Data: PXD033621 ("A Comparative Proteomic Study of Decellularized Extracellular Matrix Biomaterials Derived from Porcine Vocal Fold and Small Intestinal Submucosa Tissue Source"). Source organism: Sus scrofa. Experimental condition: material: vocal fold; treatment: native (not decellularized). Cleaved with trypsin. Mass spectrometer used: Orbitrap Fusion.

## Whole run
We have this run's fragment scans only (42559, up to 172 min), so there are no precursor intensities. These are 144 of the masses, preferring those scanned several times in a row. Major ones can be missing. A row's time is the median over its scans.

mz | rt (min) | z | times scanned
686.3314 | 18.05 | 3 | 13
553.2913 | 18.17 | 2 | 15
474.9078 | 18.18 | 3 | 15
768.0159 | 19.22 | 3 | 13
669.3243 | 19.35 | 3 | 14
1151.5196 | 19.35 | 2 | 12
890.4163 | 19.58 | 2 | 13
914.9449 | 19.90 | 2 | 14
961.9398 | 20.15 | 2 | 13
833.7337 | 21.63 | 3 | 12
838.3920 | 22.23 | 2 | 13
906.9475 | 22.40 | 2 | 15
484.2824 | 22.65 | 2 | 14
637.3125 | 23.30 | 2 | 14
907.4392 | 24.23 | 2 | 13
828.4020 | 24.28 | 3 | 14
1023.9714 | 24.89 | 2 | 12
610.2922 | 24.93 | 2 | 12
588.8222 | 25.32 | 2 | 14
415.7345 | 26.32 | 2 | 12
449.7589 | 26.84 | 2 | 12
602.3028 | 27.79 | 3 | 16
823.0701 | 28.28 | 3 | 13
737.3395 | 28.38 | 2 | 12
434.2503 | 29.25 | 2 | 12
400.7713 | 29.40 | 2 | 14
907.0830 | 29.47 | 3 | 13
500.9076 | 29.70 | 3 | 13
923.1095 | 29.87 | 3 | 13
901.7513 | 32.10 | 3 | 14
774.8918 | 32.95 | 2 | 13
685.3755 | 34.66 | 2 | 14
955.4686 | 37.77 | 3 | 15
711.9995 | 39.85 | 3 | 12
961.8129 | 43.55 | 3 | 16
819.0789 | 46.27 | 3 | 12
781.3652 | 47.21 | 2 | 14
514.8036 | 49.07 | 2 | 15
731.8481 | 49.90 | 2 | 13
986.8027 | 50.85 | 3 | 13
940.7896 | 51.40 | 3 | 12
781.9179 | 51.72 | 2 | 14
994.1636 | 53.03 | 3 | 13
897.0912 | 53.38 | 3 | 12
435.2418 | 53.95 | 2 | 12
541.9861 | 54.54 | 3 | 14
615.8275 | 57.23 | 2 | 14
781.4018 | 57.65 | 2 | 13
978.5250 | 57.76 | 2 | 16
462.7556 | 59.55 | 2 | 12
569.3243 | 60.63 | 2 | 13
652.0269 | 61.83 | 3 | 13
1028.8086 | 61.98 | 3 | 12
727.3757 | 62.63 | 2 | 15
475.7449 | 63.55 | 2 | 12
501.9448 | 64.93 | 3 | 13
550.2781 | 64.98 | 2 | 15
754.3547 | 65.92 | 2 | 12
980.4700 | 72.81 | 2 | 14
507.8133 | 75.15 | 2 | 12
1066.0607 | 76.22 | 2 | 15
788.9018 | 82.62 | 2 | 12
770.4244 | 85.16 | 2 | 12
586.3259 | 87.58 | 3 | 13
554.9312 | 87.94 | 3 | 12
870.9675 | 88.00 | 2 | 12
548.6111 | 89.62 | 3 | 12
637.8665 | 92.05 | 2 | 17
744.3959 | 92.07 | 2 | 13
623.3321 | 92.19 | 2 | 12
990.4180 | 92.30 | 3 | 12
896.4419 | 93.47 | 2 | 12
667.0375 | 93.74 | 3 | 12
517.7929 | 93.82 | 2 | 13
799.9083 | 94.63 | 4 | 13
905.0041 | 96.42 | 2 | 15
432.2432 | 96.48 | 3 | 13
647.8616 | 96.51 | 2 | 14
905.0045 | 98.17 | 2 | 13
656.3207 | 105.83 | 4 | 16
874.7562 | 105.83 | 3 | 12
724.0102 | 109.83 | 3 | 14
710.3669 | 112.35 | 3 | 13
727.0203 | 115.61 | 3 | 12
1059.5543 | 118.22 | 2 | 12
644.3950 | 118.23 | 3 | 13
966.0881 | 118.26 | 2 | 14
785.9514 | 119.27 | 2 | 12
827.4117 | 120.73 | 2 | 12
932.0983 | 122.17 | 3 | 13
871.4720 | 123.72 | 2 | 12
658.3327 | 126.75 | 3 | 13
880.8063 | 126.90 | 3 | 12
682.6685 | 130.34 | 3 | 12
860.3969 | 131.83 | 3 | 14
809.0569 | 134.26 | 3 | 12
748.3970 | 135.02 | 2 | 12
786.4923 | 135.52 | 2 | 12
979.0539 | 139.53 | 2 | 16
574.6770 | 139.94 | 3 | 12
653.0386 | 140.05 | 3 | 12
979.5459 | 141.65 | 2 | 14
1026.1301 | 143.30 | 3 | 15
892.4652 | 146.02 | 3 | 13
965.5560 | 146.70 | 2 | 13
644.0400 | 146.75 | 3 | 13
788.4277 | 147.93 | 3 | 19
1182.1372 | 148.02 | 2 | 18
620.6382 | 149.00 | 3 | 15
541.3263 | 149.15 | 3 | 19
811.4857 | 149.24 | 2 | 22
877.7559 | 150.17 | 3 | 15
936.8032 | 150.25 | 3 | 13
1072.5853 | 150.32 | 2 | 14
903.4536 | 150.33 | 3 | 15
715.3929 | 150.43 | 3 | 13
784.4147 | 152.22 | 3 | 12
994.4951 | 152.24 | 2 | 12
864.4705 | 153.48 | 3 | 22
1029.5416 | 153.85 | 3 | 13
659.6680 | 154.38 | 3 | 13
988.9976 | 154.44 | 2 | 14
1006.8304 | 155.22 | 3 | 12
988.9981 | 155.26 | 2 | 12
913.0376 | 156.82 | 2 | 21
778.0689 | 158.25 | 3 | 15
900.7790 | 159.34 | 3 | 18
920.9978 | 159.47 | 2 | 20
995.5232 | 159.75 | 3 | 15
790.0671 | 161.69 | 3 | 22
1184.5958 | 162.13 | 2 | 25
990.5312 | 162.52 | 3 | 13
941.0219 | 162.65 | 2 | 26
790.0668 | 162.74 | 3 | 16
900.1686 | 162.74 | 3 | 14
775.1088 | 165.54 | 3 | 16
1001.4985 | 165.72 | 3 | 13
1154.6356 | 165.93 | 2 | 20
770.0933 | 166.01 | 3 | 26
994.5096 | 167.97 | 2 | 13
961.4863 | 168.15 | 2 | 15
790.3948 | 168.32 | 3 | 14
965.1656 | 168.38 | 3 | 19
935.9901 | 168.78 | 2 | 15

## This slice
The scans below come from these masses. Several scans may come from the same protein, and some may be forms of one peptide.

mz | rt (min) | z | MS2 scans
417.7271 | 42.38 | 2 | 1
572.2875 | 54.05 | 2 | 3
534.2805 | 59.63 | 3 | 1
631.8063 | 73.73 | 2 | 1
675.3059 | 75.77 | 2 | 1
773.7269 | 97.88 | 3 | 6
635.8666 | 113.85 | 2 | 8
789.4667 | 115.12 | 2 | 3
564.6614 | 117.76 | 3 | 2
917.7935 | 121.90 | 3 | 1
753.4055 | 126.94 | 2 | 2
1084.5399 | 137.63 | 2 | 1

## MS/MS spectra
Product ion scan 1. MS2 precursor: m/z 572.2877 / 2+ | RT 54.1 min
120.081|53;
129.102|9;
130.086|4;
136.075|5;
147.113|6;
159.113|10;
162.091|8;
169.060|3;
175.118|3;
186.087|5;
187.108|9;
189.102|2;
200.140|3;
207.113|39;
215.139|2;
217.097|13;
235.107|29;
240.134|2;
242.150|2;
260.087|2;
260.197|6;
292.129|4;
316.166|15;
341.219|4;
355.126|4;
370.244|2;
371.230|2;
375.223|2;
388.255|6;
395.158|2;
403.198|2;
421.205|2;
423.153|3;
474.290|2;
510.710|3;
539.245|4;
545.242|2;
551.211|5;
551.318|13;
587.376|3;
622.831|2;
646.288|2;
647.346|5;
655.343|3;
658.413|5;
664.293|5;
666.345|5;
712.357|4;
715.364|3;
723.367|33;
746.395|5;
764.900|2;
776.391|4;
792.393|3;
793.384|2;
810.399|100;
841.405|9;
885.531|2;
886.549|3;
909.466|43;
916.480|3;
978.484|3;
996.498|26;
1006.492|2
Shortlist:
1. FSVSGDYQLK [99%]
From: Serpin A3-8 (LOC396685, A0A4X1SFV1)
Peak labels:
120.081|53 immonium F;
129.102|9 y1-H2O;
130.086|4 y1-NH3;
136.075|5 immonium Y;
147.113|6 y1;
159.113|10 internal SV-CO;
162.091|8 ?;
169.060|3 ?;
175.118|3 ?;
186.087|5 ?;
187.108|9 internal SV;
189.102|2 ?;
200.140|3 ?;
207.113|39 a2;
215.139|2 ?;
217.097|13 b2-H2O;
235.107|29 b2;
240.134|2 ?;
242.150|2 internal QL;
260.087|2 internal SGD;
260.197|6 y2;
292.129|4 internal YQ;
316.166|15 b3-H2O;
341.219|4 ?;
355.126|4 ?;
370.244|2 y3-H2O;
371.230|2 y3-NH3;
375.223|2 ?;
388.255|6 y3;
395.158|2 ?;
403.198|2 b4-H2O;
421.205|2 b4;
423.153|3 internal SGDY;
474.290|2 ?;
510.710|3 ?;
539.245|4 ?;
545.242|2 ?;
551.211|5 ?;
551.318|13 y4;
587.376|3 ?;
622.831|2 ?;
646.288|2 ?;
647.346|5 ?;
655.343|3 ?;
658.413|5 ?;
664.293|5 ?;
666.345|5 y5;
712.357|4 ?;
715.364|3 ?;
723.367|33 y6;
746.395|5 ?;
764.900|2 ?;
776.391|4 ?;
792.393|3 y7-H2O;
793.384|2 ?;
810.399|100 y7;
841.405|9 ?;
885.531|2 ?;
886.549|3 ?;
909.466|43 y8;
916.480|3 ?;
978.484|3 y9-H2O;
996.498|26 y9;
1006.492|2 ?

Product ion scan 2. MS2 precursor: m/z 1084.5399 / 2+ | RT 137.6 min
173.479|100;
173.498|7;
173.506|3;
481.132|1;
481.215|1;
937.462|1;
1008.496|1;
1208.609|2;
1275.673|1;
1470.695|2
Shortlist: unidentified

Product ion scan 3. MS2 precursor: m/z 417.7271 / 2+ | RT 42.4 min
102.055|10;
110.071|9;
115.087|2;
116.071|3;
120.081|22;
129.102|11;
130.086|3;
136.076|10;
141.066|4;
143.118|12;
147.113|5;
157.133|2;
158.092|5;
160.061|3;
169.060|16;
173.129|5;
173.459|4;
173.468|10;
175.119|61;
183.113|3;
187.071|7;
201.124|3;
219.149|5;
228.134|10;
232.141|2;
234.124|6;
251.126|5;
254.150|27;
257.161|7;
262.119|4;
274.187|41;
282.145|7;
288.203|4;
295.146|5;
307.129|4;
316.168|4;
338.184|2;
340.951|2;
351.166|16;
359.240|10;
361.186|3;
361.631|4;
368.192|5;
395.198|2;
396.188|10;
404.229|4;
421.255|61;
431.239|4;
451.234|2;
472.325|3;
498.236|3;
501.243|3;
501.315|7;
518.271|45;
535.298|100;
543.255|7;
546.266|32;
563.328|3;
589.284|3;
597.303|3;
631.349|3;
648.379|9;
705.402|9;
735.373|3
Shortlist:
1. EGINFVR [99%]
From: Cytidine monophosphate-N-acetylneuraminic acid hydroxylase (A0A8D0NC45)
Peak labels:
102.055|10 a1;
110.071|9 ?;
115.087|2 ?;
116.071|3 ?;
120.081|22 immonium F;
129.102|11 ?;
130.086|3 ?;
136.076|10 ?;
141.066|4 ?;
143.118|12 ?;
147.113|5 ?;
157.133|2 ?;
158.092|5 y1-NH3;
160.061|3 ?;
169.060|16 b2-H2O;
173.129|5 ?;
173.459|4 ?;
173.468|10 ?;
175.119|61 y1;
183.113|3 ?;
187.071|7 b2;
201.124|3 ?;
219.149|5 ?;
228.134|10 internal IN;
232.141|2 ?;
234.124|6 internal NF-CO;
251.126|5 ?;
254.150|27 ?;
257.161|7 y2-NH3;
262.119|4 internal NF;
274.187|41 y2;
282.145|7 b3-H2O;
288.203|4 ?;
295.146|5 ?;
307.129|4 ?;
316.168|4 ?;
338.184|2 ?;
340.951|2 ?;
351.166|16 ?;
359.240|10 ?;
361.186|3 internal NFV;
361.631|4 ?;
368.192|5 ?;
395.198|2 ?;
396.188|10 b4-H2O;
404.229|4 y3-NH3;
421.255|61 y3;
431.239|4 ?;
451.234|2 ?;
472.325|3 ?;
498.236|3 ?;
501.243|3 ?;
501.315|7 ?;
518.271|45 y4-NH3;
535.298|100 y4;
543.255|7 b5-H2O;
546.266|32 ?;
563.328|3 ?;
589.284|3 ?;
597.303|3 ?;
631.349|3 y5-NH3;
648.379|9 y5;
705.402|9 y6;
735.373|3 ?

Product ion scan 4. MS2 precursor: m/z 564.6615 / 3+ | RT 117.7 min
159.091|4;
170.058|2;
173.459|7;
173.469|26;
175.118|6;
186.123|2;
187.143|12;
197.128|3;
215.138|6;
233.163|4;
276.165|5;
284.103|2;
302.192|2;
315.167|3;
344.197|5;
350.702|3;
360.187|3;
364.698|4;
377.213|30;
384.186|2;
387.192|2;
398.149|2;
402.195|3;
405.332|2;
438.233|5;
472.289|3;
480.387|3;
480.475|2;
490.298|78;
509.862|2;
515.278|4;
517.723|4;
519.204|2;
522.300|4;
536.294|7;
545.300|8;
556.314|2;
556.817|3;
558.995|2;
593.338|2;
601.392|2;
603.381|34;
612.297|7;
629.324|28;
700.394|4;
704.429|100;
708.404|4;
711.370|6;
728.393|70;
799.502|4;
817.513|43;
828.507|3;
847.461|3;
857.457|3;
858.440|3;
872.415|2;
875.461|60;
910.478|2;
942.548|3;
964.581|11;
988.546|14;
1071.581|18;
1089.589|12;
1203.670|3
Shortlist:
1. KGTDLNVFITILTTR [99%]
From: Annexin A1 (ANXA1, P19619)
Peak labels:
159.091|4 ?;
170.058|2 ?;
173.459|7 ?;
173.469|26 ?;
175.118|6 y1;
186.123|2 b2;
187.143|12 internal IT-CO;
197.128|3 internal IT-H2O;
215.138|6 internal IT;
233.163|4 ?;
276.165|5 y2;
284.103|2 ?;
302.192|2 y5++;
315.167|3 b6++;
344.197|5 ?;
350.702|3 ?;
360.187|3 y3-NH3;
364.698|4 b7++;
377.213|30 y3;
384.186|2 b4-H2O;
387.192|2 ?;
398.149|2 ?;
402.195|3 b4;
405.332|2 ?;
438.233|5 b8++;
472.289|3 y4-H2O;
480.387|3 ?;
480.475|2 ?;
490.298|78 y4;
509.862|2 ?;
515.278|4 b5;
517.723|4 ?;
519.204|2 ?;
522.300|4 ?;
536.294|7 b10-H2O++;
545.300|8 b10++;
556.314|2 ?;
556.817|3 ?;
558.995|2 ?;
593.338|2 ?;
601.392|2 ?;
603.381|34 y5;
612.297|7 b6-NH3;
629.324|28 b6;
700.394|4 b13-NH3++;
704.429|100 y6;
708.404|4 ?;
711.370|6 b7-NH3;
728.393|70 b7;
799.502|4 y7-H2O;
817.513|43 y7;
828.507|3 ?;
847.461|3 a8;
857.457|3 b8-H2O;
858.440|3 b8-NH3;
872.415|2 ?;
875.461|60 b8;
910.478|2 ?;
942.548|3 ?;
964.581|11 y8;
988.546|14 b9;
1071.581|18 b10-H2O;
1089.589|12 b10;
1203.670|3 ?

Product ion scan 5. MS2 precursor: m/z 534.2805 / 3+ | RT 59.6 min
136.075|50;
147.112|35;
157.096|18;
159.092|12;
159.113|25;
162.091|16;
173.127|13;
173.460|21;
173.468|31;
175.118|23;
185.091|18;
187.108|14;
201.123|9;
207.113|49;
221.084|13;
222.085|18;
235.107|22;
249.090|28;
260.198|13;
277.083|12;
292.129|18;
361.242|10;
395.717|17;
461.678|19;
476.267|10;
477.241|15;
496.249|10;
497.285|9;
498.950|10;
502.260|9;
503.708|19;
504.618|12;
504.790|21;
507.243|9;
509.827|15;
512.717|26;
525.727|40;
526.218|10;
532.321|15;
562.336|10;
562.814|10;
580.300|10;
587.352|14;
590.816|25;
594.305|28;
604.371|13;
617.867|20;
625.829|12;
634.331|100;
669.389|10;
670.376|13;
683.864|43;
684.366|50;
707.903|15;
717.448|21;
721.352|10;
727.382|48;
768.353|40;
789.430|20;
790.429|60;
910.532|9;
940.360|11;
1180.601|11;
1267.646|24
Relative to scan 1, this peptide measures about 457.26 Da heavier. Recurring here: scan 1's b2, y1 and y2. Shifted by that mass: that scan's y6 to 1180.601 (y10 here), y7 to 1267.646 (y11 here).
Shortlist:
1. FSVSGDYQLKDTLK [99%]
From: Serpin A3-8 (LOC396685, A0A4X1SFV1)
Peak labels:
136.075|50 immonium Y;
147.112|35 y1;
157.096|18 ?;
159.092|12 ?;
159.113|25 ?;
162.091|16 ?;
173.127|13 ?;
173.460|21 ?;
173.468|31 ?;
175.118|23 ?;
185.091|18 ?;
187.108|14 ?;
201.123|9 ?;
207.113|49 a2;
221.084|13 ?;
222.085|18 ?;
235.107|22 b2;
249.090|28 ?;
260.198|13 y2;
277.083|12 ?;
292.129|18 ?;
361.242|10 y3;
395.717|17 ?;
461.678|19 ?;
476.267|10 y4;
477.241|15 ?;
496.249|10 ?;
497.285|9 ?;
498.950|10 ?;
502.260|9 ?;
503.708|19 ?;
504.618|12 ?;
504.790|21 y8++;
507.243|9 ?;
509.827|15 ?;
512.717|26 ?;
525.727|40 ?;
526.218|10 ?;
532.321|15 ?;
562.336|10 ?;
562.814|10 ?;
580.300|10 ?;
587.352|14 ?;
590.816|25 y10++;
594.305|28 ?;
604.371|13 y5;
617.867|20 ?;
625.829|12 ?;
634.331|100 y11++;
669.389|10 ?;
670.376|13 ?;
683.864|43 y12++;
684.366|50 y12++ 13C;
707.903|15 ?;
717.448|21 y6;
721.352|10 ?;
727.382|48 y13++;
768.353|40 ?;
789.430|20 ?;
790.429|60 ?;
910.532|9 ?;
940.360|11 ?;
1180.601|11 y10;
1267.646|24 y11

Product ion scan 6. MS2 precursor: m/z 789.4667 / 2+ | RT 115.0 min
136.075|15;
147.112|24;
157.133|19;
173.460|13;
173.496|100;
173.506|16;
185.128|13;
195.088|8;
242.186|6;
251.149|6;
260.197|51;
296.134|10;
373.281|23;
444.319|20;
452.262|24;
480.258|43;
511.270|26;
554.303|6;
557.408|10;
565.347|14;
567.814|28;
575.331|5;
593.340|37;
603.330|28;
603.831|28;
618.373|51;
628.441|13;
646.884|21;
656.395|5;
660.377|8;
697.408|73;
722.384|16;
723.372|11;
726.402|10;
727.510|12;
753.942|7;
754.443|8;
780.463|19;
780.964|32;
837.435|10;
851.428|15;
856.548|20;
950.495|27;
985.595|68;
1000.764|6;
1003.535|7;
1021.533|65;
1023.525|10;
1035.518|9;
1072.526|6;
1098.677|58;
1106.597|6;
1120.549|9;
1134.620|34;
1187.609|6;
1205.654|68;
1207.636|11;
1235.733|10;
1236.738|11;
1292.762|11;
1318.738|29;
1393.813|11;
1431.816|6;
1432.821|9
Shortlist:
1. ALTGHLEEVALALLK [99%]
From: Annexin A1 (ANXA1, P19619)
Peak labels:
136.075|15 ?;
147.112|24 y1;
157.133|19 a2;
173.460|13 ?;
173.496|100 ?;
173.506|16 ?;
185.128|13 b2;
195.088|8 internal GH;
242.186|6 y2-H2O;
251.149|6 internal HL;
260.197|51 y2;
296.134|10 internal TGH;
373.281|23 y3;
444.319|20 y4;
452.262|24 a5;
480.258|43 b5;
511.270|26 b10++;
554.303|6 ?;
557.408|10 y5;
565.347|14 a6;
567.814|28 b11++;
575.331|5 b6-H2O;
593.340|37 b6;
603.330|28 b12++;
603.831|28 b12++ 13C;
618.373|51 y11++;
628.441|13 y6;
646.884|21 y12++;
656.395|5 ?;
660.377|8 ?;
697.408|73 y13++;
722.384|16 b7;
723.372|11 ?;
726.402|10 ?;
727.510|12 y7;
753.942|7 y14++;
754.443|8 y14++ 13C;
780.463|19 p-H2O++;
780.964|32 p-NH3++;
837.435|10 ?;
851.428|15 b8;
856.548|20 y8;
950.495|27 b9;
985.595|68 y9;
1000.764|6 ?;
1003.535|7 b10-H2O;
1021.533|65 b10;
1023.525|10 ?;
1035.518|9 ?;
1072.526|6 ?;
1098.677|58 y10;
1106.597|6 ?;
1120.549|9 ?;
1134.620|34 b11;
1187.609|6 ?;
1205.654|68 b12;
1207.636|11 ?;
1235.733|10 y11;
1236.738|11 y11 13C;
1292.762|11 y12;
1318.738|29 b13;
1393.813|11 y13;
1431.816|6 b14;
1432.821|9 b14 13C

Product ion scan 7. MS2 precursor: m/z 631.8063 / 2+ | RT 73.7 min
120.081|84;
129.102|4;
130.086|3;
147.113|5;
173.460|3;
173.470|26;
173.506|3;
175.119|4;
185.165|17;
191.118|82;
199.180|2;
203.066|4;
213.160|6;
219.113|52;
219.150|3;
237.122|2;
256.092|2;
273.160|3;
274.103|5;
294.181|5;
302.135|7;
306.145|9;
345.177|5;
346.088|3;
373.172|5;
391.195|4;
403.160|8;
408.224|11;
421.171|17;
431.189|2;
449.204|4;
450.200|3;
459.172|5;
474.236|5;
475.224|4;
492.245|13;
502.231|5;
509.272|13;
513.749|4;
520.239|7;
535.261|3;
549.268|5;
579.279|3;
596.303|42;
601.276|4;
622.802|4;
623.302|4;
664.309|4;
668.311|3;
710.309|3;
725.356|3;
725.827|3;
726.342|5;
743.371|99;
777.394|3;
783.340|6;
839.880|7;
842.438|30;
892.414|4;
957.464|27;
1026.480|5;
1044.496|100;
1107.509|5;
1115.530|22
Shortlist:
1. FASDVFSTNFK [99%]
From: Serpin A3-8 (LOC396685, A0A4X1SFV1)
Peak labels:
120.081|84 immonium F;
129.102|4 y1-H2O;
130.086|3 y1-NH3;
147.113|5 y1;
173.460|3 ?;
173.470|26 ?;
173.506|3 ?;
175.119|4 ?;
185.165|17 ?;
191.118|82 a2;
199.180|2 ?;
203.066|4 internal SD;
213.160|6 ?;
219.113|52 b2;
219.150|3 ?;
237.122|2 ?;
256.092|2 internal ASD-H2O;
273.160|3 ?;
274.103|5 internal ASD;
294.181|5 y2;
302.135|7 internal SDV;
306.145|9 b3;
345.177|5 ?;
346.088|3 ?;
373.172|5 internal ASDV;
391.195|4 y3-NH3;
403.160|8 b4-H2O;
408.224|11 y3;
421.171|17 b4;
431.189|2 ?;
449.204|4 internal SDVF;
450.200|3 internal FSTN;
459.172|5 ?;
474.236|5 ?;
475.224|4 ?;
492.245|13 y4-NH3;
502.231|5 b5-H2O;
509.272|13 y4;
513.749|4 y9-H2O++;
520.239|7 b5;
535.261|3 ?;
549.268|5 y10-H2O++;
579.279|3 y5-NH3;
596.303|42 y5;
601.276|4 ?;
622.802|4 p-H2O++;
623.302|4 p-H2O++ 13C;
664.309|4 ?;
668.311|3 ?;
710.309|3 ?;
725.356|3 y6-H2O;
725.827|3 ?;
726.342|5 y6-NH3;
743.371|99 y6;
777.394|3 ?;
783.340|6 ?;
839.880|7 ?;
842.438|30 y7;
892.414|4 ?;
957.464|27 y8;
1026.480|5 y9-H2O;
1044.496|100 y9;
1107.509|5 ?;
1115.530|22 y10

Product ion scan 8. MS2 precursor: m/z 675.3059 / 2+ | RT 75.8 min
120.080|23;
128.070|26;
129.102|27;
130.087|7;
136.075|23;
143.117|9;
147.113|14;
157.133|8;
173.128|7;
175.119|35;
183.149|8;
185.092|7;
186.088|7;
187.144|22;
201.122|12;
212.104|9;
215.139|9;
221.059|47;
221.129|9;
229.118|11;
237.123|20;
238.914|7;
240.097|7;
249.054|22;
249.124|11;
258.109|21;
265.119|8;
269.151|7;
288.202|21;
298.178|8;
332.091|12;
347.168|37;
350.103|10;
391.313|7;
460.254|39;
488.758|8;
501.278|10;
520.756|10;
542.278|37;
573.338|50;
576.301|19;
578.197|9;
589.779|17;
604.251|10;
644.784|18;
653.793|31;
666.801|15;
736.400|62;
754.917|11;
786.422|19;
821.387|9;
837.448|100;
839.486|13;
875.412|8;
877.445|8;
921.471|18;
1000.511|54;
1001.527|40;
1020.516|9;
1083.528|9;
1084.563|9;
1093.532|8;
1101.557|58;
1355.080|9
Shortlist:
1. SC[+58.0055]TYTYLLGDR [99%]
From: Persulfide dioxygenase ETHE1, mitochondrial (A0A480KNE9)
Peak labels:
120.080|23 ?;
128.070|26 ?;
129.102|27 ?;
130.087|7 ?;
136.075|23 immonium Y;
143.117|9 ?;
147.113|14 ?;
157.133|8 ?;
173.128|7 ?;
175.119|35 y1;
183.149|8 ?;
185.092|7 ?;
186.088|7 ?;
187.144|22 ?;
201.122|12 ?;
212.104|9 ?;
215.139|9 ?;
221.059|47 a2;
221.129|9 ?;
229.118|11 ?;
237.123|20 internal TY-CO;
238.914|7 ?;
240.097|7 ?;
249.054|22 b2;
249.124|11 ?;
258.109|21 ?;
265.119|8 internal TY;
269.151|7 ?;
288.202|21 ?;
298.178|8 ?;
332.091|12 b3-H2O;
347.168|37 y3;
350.103|10 b3;
391.313|7 ?;
460.254|39 y4;
488.758|8 ?;
501.278|10 ?;
520.756|10 ?;
542.278|37 y9-H2O++;
573.338|50 y5;
576.301|19 ?;
578.197|9 ?;
589.779|17 ?;
604.251|10 ?;
644.784|18 ?;
653.793|31 ?;
666.801|15 ?;
736.400|62 y6;
754.917|11 ?;
786.422|19 ?;
821.387|9 ?;
837.448|100 y7;
839.486|13 ?;
875.412|8 ?;
877.445|8 ?;
921.471|18 ?;
1000.511|54 y8;
1001.527|40 ?;
1020.516|9 ?;
1083.528|9 ?;
1084.563|9 ?;
1093.532|8 ?;
1101.557|58 y9;
1355.080|9 ?

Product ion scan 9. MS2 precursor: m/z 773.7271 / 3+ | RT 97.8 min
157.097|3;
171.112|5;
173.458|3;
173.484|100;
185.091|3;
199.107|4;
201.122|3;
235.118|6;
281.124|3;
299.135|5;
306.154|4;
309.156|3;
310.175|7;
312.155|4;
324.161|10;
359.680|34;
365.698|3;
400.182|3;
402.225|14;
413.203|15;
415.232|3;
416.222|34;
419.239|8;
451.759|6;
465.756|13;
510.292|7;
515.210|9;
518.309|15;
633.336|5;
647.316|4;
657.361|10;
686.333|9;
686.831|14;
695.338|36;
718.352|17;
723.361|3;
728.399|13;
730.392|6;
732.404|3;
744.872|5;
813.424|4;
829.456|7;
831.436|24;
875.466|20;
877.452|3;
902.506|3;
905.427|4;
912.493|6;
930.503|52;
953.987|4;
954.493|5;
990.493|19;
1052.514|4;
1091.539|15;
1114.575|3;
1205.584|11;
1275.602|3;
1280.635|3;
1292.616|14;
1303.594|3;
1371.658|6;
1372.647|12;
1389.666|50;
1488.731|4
Shortlist:
1. TPVDPHAIVPSNTDFAFSLYK [99%]
From: Serpin A3-8 (LOC396685, A0A4X1SFV1)
Peak labels:
157.097|3 internal PS-CO;
171.112|5 a2;
173.458|3 ?;
173.484|100 ?;
185.091|3 internal PS;
199.107|4 b2;
201.122|3 internal SL;
235.118|6 internal PH;
281.124|3 internal PSN-H2O;
299.135|5 internal PSN;
306.154|4 internal PHA;
309.156|3 ?;
310.175|7 y2;
312.155|4 internal PVD;
324.161|10 b6++;
359.680|34 b7++;
365.698|3 ?;
400.182|3 internal PSNT;
402.225|14 ?;
413.203|15 b4;
415.232|3 ?;
416.222|34 b8++;
419.239|8 internal PHAI;
451.759|6 ?;
465.756|13 b9++;
510.292|7 y4;
515.210|9 internal PSNTD;
518.309|15 internal PHAIV;
633.336|5 ?;
647.316|4 b6;
657.361|10 y5;
686.333|9 y12-H2O++;
686.831|14 y12-NH3++;
695.338|36 y12++;
718.352|17 b7;
723.361|3 ?;
728.399|13 y6;
730.392|6 ?;
732.404|3 ?;
744.872|5 y13++;
813.424|4 b8-H2O;
829.456|7 ?;
831.436|24 b8;
875.466|20 y7;
877.452|3 ?;
902.506|3 a9;
905.427|4 ?;
912.493|6 b9-H2O;
930.503|52 b9;
953.987|4 y17++;
954.493|5 y17++ 13C;
990.493|19 y8;
1052.514|4 y19-NH3++;
1091.539|15 y9;
1114.575|3 ?;
1205.584|11 y10;
1275.602|3 ?;
1280.635|3 ?;
1292.616|14 y11;
1303.594|3 ?;
1371.658|6 y12-H2O;
1372.647|12 y12-NH3;
1389.666|50 y12;
1488.731|4 y13

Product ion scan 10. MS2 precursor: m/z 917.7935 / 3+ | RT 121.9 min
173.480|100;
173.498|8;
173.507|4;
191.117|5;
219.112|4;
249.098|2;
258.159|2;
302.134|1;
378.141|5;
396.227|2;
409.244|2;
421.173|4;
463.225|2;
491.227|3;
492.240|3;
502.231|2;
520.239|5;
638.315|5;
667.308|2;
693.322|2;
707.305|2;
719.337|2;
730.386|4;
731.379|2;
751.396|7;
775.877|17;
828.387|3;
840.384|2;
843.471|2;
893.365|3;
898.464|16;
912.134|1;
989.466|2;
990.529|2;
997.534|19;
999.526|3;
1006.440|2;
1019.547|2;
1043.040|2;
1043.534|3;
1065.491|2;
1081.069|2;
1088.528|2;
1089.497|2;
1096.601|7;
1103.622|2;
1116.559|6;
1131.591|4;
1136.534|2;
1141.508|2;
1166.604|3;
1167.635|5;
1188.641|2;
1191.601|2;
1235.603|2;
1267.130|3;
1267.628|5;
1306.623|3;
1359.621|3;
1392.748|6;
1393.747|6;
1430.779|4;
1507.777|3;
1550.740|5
Relative to scan 7, the neutral mass is about 1488.76 Da heavier. The peaks in common include that scan's b2, b4 and b5.
Shortlist:
1. FASDVFSTNFKDPGAAVVFINDYVK [99%]
From: a variant or close relative of Serpin A3-8 (LOC396685, A0A4X1SFV1)
Peak labels:
173.480|100 ?;
173.498|8 ?;
173.507|4 ?;
191.117|5 a2;
219.112|4 b2;
249.098|2 ?;
258.159|2 ?;
302.134|1 internal SDV;
378.141|5 ?;
396.227|2 ?;
409.244|2 y3;
421.173|4 b4;
463.225|2 ?;
491.227|3 ?;
492.240|3 ?;
502.231|2 b5-H2O;
520.239|5 b5;
638.315|5 y5;
667.308|2 b6;
693.322|2 ?;
707.305|2 ?;
719.337|2 ?;
730.386|4 ?;
731.379|2 ?;
751.396|7 y6;
775.877|17 ?;
828.387|3 b16++;
840.384|2 ?;
843.471|2 ?;
893.365|3 ?;
898.464|16 y7;
912.134|1 ?;
989.466|2 ?;
990.529|2 ?;
997.534|19 y8;
999.526|3 y18++;
1006.440|2 ?;
1019.547|2 ?;
1043.040|2 y19++;
1043.534|3 y19++ 13C;
1065.491|2 ?;
1081.069|2 ?;
1088.528|2 ?;
1089.497|2 ?;
1096.601|7 y9;
1103.622|2 ?;
1116.559|6 y20++;
1131.591|4 ?;
1136.534|2 ?;
1141.508|2 ?;
1166.604|3 ?;
1167.635|5 y10;
1188.641|2 ?;
1191.601|2 ?;
1235.603|2 ?;
1267.130|3 y23++;
1267.628|5 y23++ 13C;
1306.623|3 ?;
1359.621|3 b12;
1392.748|6 y13;
1393.747|6 y13 13C;
1430.779|4 ?;
1507.777|3 y14;
1550.740|5 ?
Probably mixed in: WVPFDGDDIQLEFVR (2+), giving 1019.547 is y8, 1191.601 is y10, 1306.623 is y11, 1550.740 is y13

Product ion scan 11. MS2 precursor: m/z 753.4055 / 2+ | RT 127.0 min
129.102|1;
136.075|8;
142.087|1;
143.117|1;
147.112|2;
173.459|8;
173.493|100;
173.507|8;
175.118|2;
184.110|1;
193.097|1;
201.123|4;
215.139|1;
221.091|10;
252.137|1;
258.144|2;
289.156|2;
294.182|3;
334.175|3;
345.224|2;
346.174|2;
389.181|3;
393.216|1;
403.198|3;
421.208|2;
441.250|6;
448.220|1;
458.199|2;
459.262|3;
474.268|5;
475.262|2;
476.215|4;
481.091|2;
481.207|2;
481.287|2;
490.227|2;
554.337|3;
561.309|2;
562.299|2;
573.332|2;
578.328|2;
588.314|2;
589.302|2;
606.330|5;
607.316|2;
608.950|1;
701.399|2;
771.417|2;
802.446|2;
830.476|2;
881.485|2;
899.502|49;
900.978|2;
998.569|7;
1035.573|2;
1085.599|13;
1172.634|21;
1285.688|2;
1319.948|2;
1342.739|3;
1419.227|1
Shortlist:
1. YGISSVPTFLFFK [99%]
From: Glutaredoxin 3 (A0A8D1IYL5)
Peak labels:
129.102|1 y1-H2O;
136.075|8 immonium Y;
142.087|1 ?;
143.117|1 ?;
147.112|2 y1;
173.459|8 ?;
173.493|100 ?;
173.507|8 ?;
175.118|2 ?;
184.110|1 ?;
193.097|1 a2;
201.123|4 internal IS;
215.139|1 ?;
221.091|10 b2;
252.137|1 ?;
258.144|2 internal GIS;
289.156|2 ?;
294.182|3 y2;
334.175|3 b3;
345.224|2 ?;
346.174|2 internal PTF;
389.181|3 ?;
393.216|1 y6-NH3++;
403.198|3 b4-H2O;
421.208|2 b4;
441.250|6 y3;
448.220|1 ?;
458.199|2 ?;
459.262|3 internal PTFL;
474.268|5 ?;
475.262|2 ?;
476.215|4 ?;
481.091|2 ?;
481.207|2 ?;
481.287|2 ?;
490.227|2 b5-H2O;
554.337|3 y4;
561.309|2 ?;
562.299|2 ?;
573.332|2 ?;
578.328|2 ?;
588.314|2 ?;
589.302|2 b6-H2O;
606.330|5 internal PTFLF;
607.316|2 ?;
608.950|1 ?;
701.399|2 y5;
771.417|2 ?;
802.446|2 y6;
830.476|2 ?;
881.485|2 y7-H2O;
899.502|49 y7;
900.978|2 ?;
998.569|7 y8;
1035.573|2 ?;
1085.599|13 y9;
1172.634|21 y10;
1285.688|2 ?;
1319.948|2 ?;
1342.739|3 y12;
1419.227|1 ?

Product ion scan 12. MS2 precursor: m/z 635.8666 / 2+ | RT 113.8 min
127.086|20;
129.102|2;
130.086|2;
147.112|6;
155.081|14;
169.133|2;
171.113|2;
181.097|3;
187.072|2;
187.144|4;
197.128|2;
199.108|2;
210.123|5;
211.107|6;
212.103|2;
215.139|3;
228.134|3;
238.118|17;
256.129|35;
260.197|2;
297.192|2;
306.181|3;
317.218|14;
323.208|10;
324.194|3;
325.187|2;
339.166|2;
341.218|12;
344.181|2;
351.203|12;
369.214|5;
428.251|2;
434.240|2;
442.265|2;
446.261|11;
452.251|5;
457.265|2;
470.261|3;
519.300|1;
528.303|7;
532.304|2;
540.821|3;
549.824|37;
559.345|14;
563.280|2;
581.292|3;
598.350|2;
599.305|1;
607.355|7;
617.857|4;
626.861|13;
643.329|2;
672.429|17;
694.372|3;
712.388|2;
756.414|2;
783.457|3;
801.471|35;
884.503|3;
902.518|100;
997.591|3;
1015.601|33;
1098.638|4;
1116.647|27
Shortlist:
1. GPTLTELLEGLK [99%]
From: Serpin A3-8 (LOC396685, A0A4X1SFV1)
Peak labels:
127.086|20 a2;
129.102|2 y1-H2O;
130.086|2 y1-NH3;
147.112|6 y1;
155.081|14 b2;
169.133|2 ?;
171.113|2 internal GL;
181.097|3 internal PT-H2O;
187.072|2 internal EG;
187.144|4 internal TL-CO;
197.128|2 internal TL-H2O;
199.108|2 internal PT;
210.123|5 ?;
211.107|6 ?;
212.103|2 ?;
215.139|3 internal TL;
228.134|3 a3;
238.118|17 b3-H2O;
256.129|35 b3;
260.197|2 y2;
297.192|2 ?;
306.181|3 ?;
317.218|14 y3;
323.208|10 ?;
324.194|3 ?;
325.187|2 ?;
339.166|2 ?;
341.218|12 a4;
344.181|2 internal LTE;
351.203|12 b4-H2O;
369.214|5 b4;
428.251|2 y4-H2O;
434.240|2 ?;
442.265|2 a5;
446.261|11 y4;
452.251|5 b5-H2O;
457.265|2 internal LTEL;
470.261|3 b5;
519.300|1 ?;
528.303|7 ?;
532.304|2 ?;
540.821|3 ?;
549.824|37 y10-H2O++;
559.345|14 y5;
563.280|2 ?;
581.292|3 b6-H2O;
598.350|2 y11-H2O++;
599.305|1 b6;
607.355|7 y11++;
617.857|4 ?;
626.861|13 p-H2O++;
643.329|2 ?;
672.429|17 y6;
694.372|3 b7-H2O;
712.388|2 b7;
756.414|2 ?;
783.457|3 y7-H2O;
801.471|35 y7;
884.503|3 y8-H2O;
902.518|100 y8;
997.591|3 y9-H2O;
1015.601|33 y9;
1098.638|4 y10-H2O;
1116.647|27 y10

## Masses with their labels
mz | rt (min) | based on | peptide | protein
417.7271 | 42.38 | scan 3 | EGINFVR | Cytidine monophosphate-N-acetylneuraminic acid hydroxylase (A0A8D0NC45)
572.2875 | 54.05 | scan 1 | FSVSGDYQLK | Serpin A3-8 (A0A4X1SFV1)
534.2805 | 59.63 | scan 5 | FSVSGDYQLKDTLK | Serpin A3-8 (A0A4X1SFV1)
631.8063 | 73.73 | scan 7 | FASDVFSTNFK | Serpin A3-8 (A0A4X1SFV1)
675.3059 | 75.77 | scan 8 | SC[+58.0055]TYTYLLGDR | Persulfide dioxygenase ETHE1, mitochondrial (A0A480KNE9)
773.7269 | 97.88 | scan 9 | TPVDPHAIVPSNTDFAFSLYK | Serpin A3-8 (A0A4X1SFV1)
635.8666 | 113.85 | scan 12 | GPTLTELLEGLK | Serpin A3-8 (A0A4X1SFV1)
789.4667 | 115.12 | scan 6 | ALTGHLEEVALALLK | ANXA1
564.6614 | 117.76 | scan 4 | KGTDLNVFITILTTR | ANXA1
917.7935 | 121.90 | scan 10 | FASDVFSTNFKDPGAAVVFINDYVK | a variant or close relative of Serpin A3-8 (A0A4X1SFV1)
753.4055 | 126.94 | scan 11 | YGISSVPTFLFFK | Glutaredoxin 3 (A0A8D1IYL5)
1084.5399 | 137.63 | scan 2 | unknown | -

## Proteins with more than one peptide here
- Scans 1, 5, 7, 9, 10 and 12: 6 peptides of Serpin A3-8 (LOC396685, A0A4X1SFV1) or of its close relatives.
- Scans 4 and 6: 2 peptides of Annexin A1 (ANXA1, P19619). These scans cover residues 99-113 and 214-228 of its 346 residues.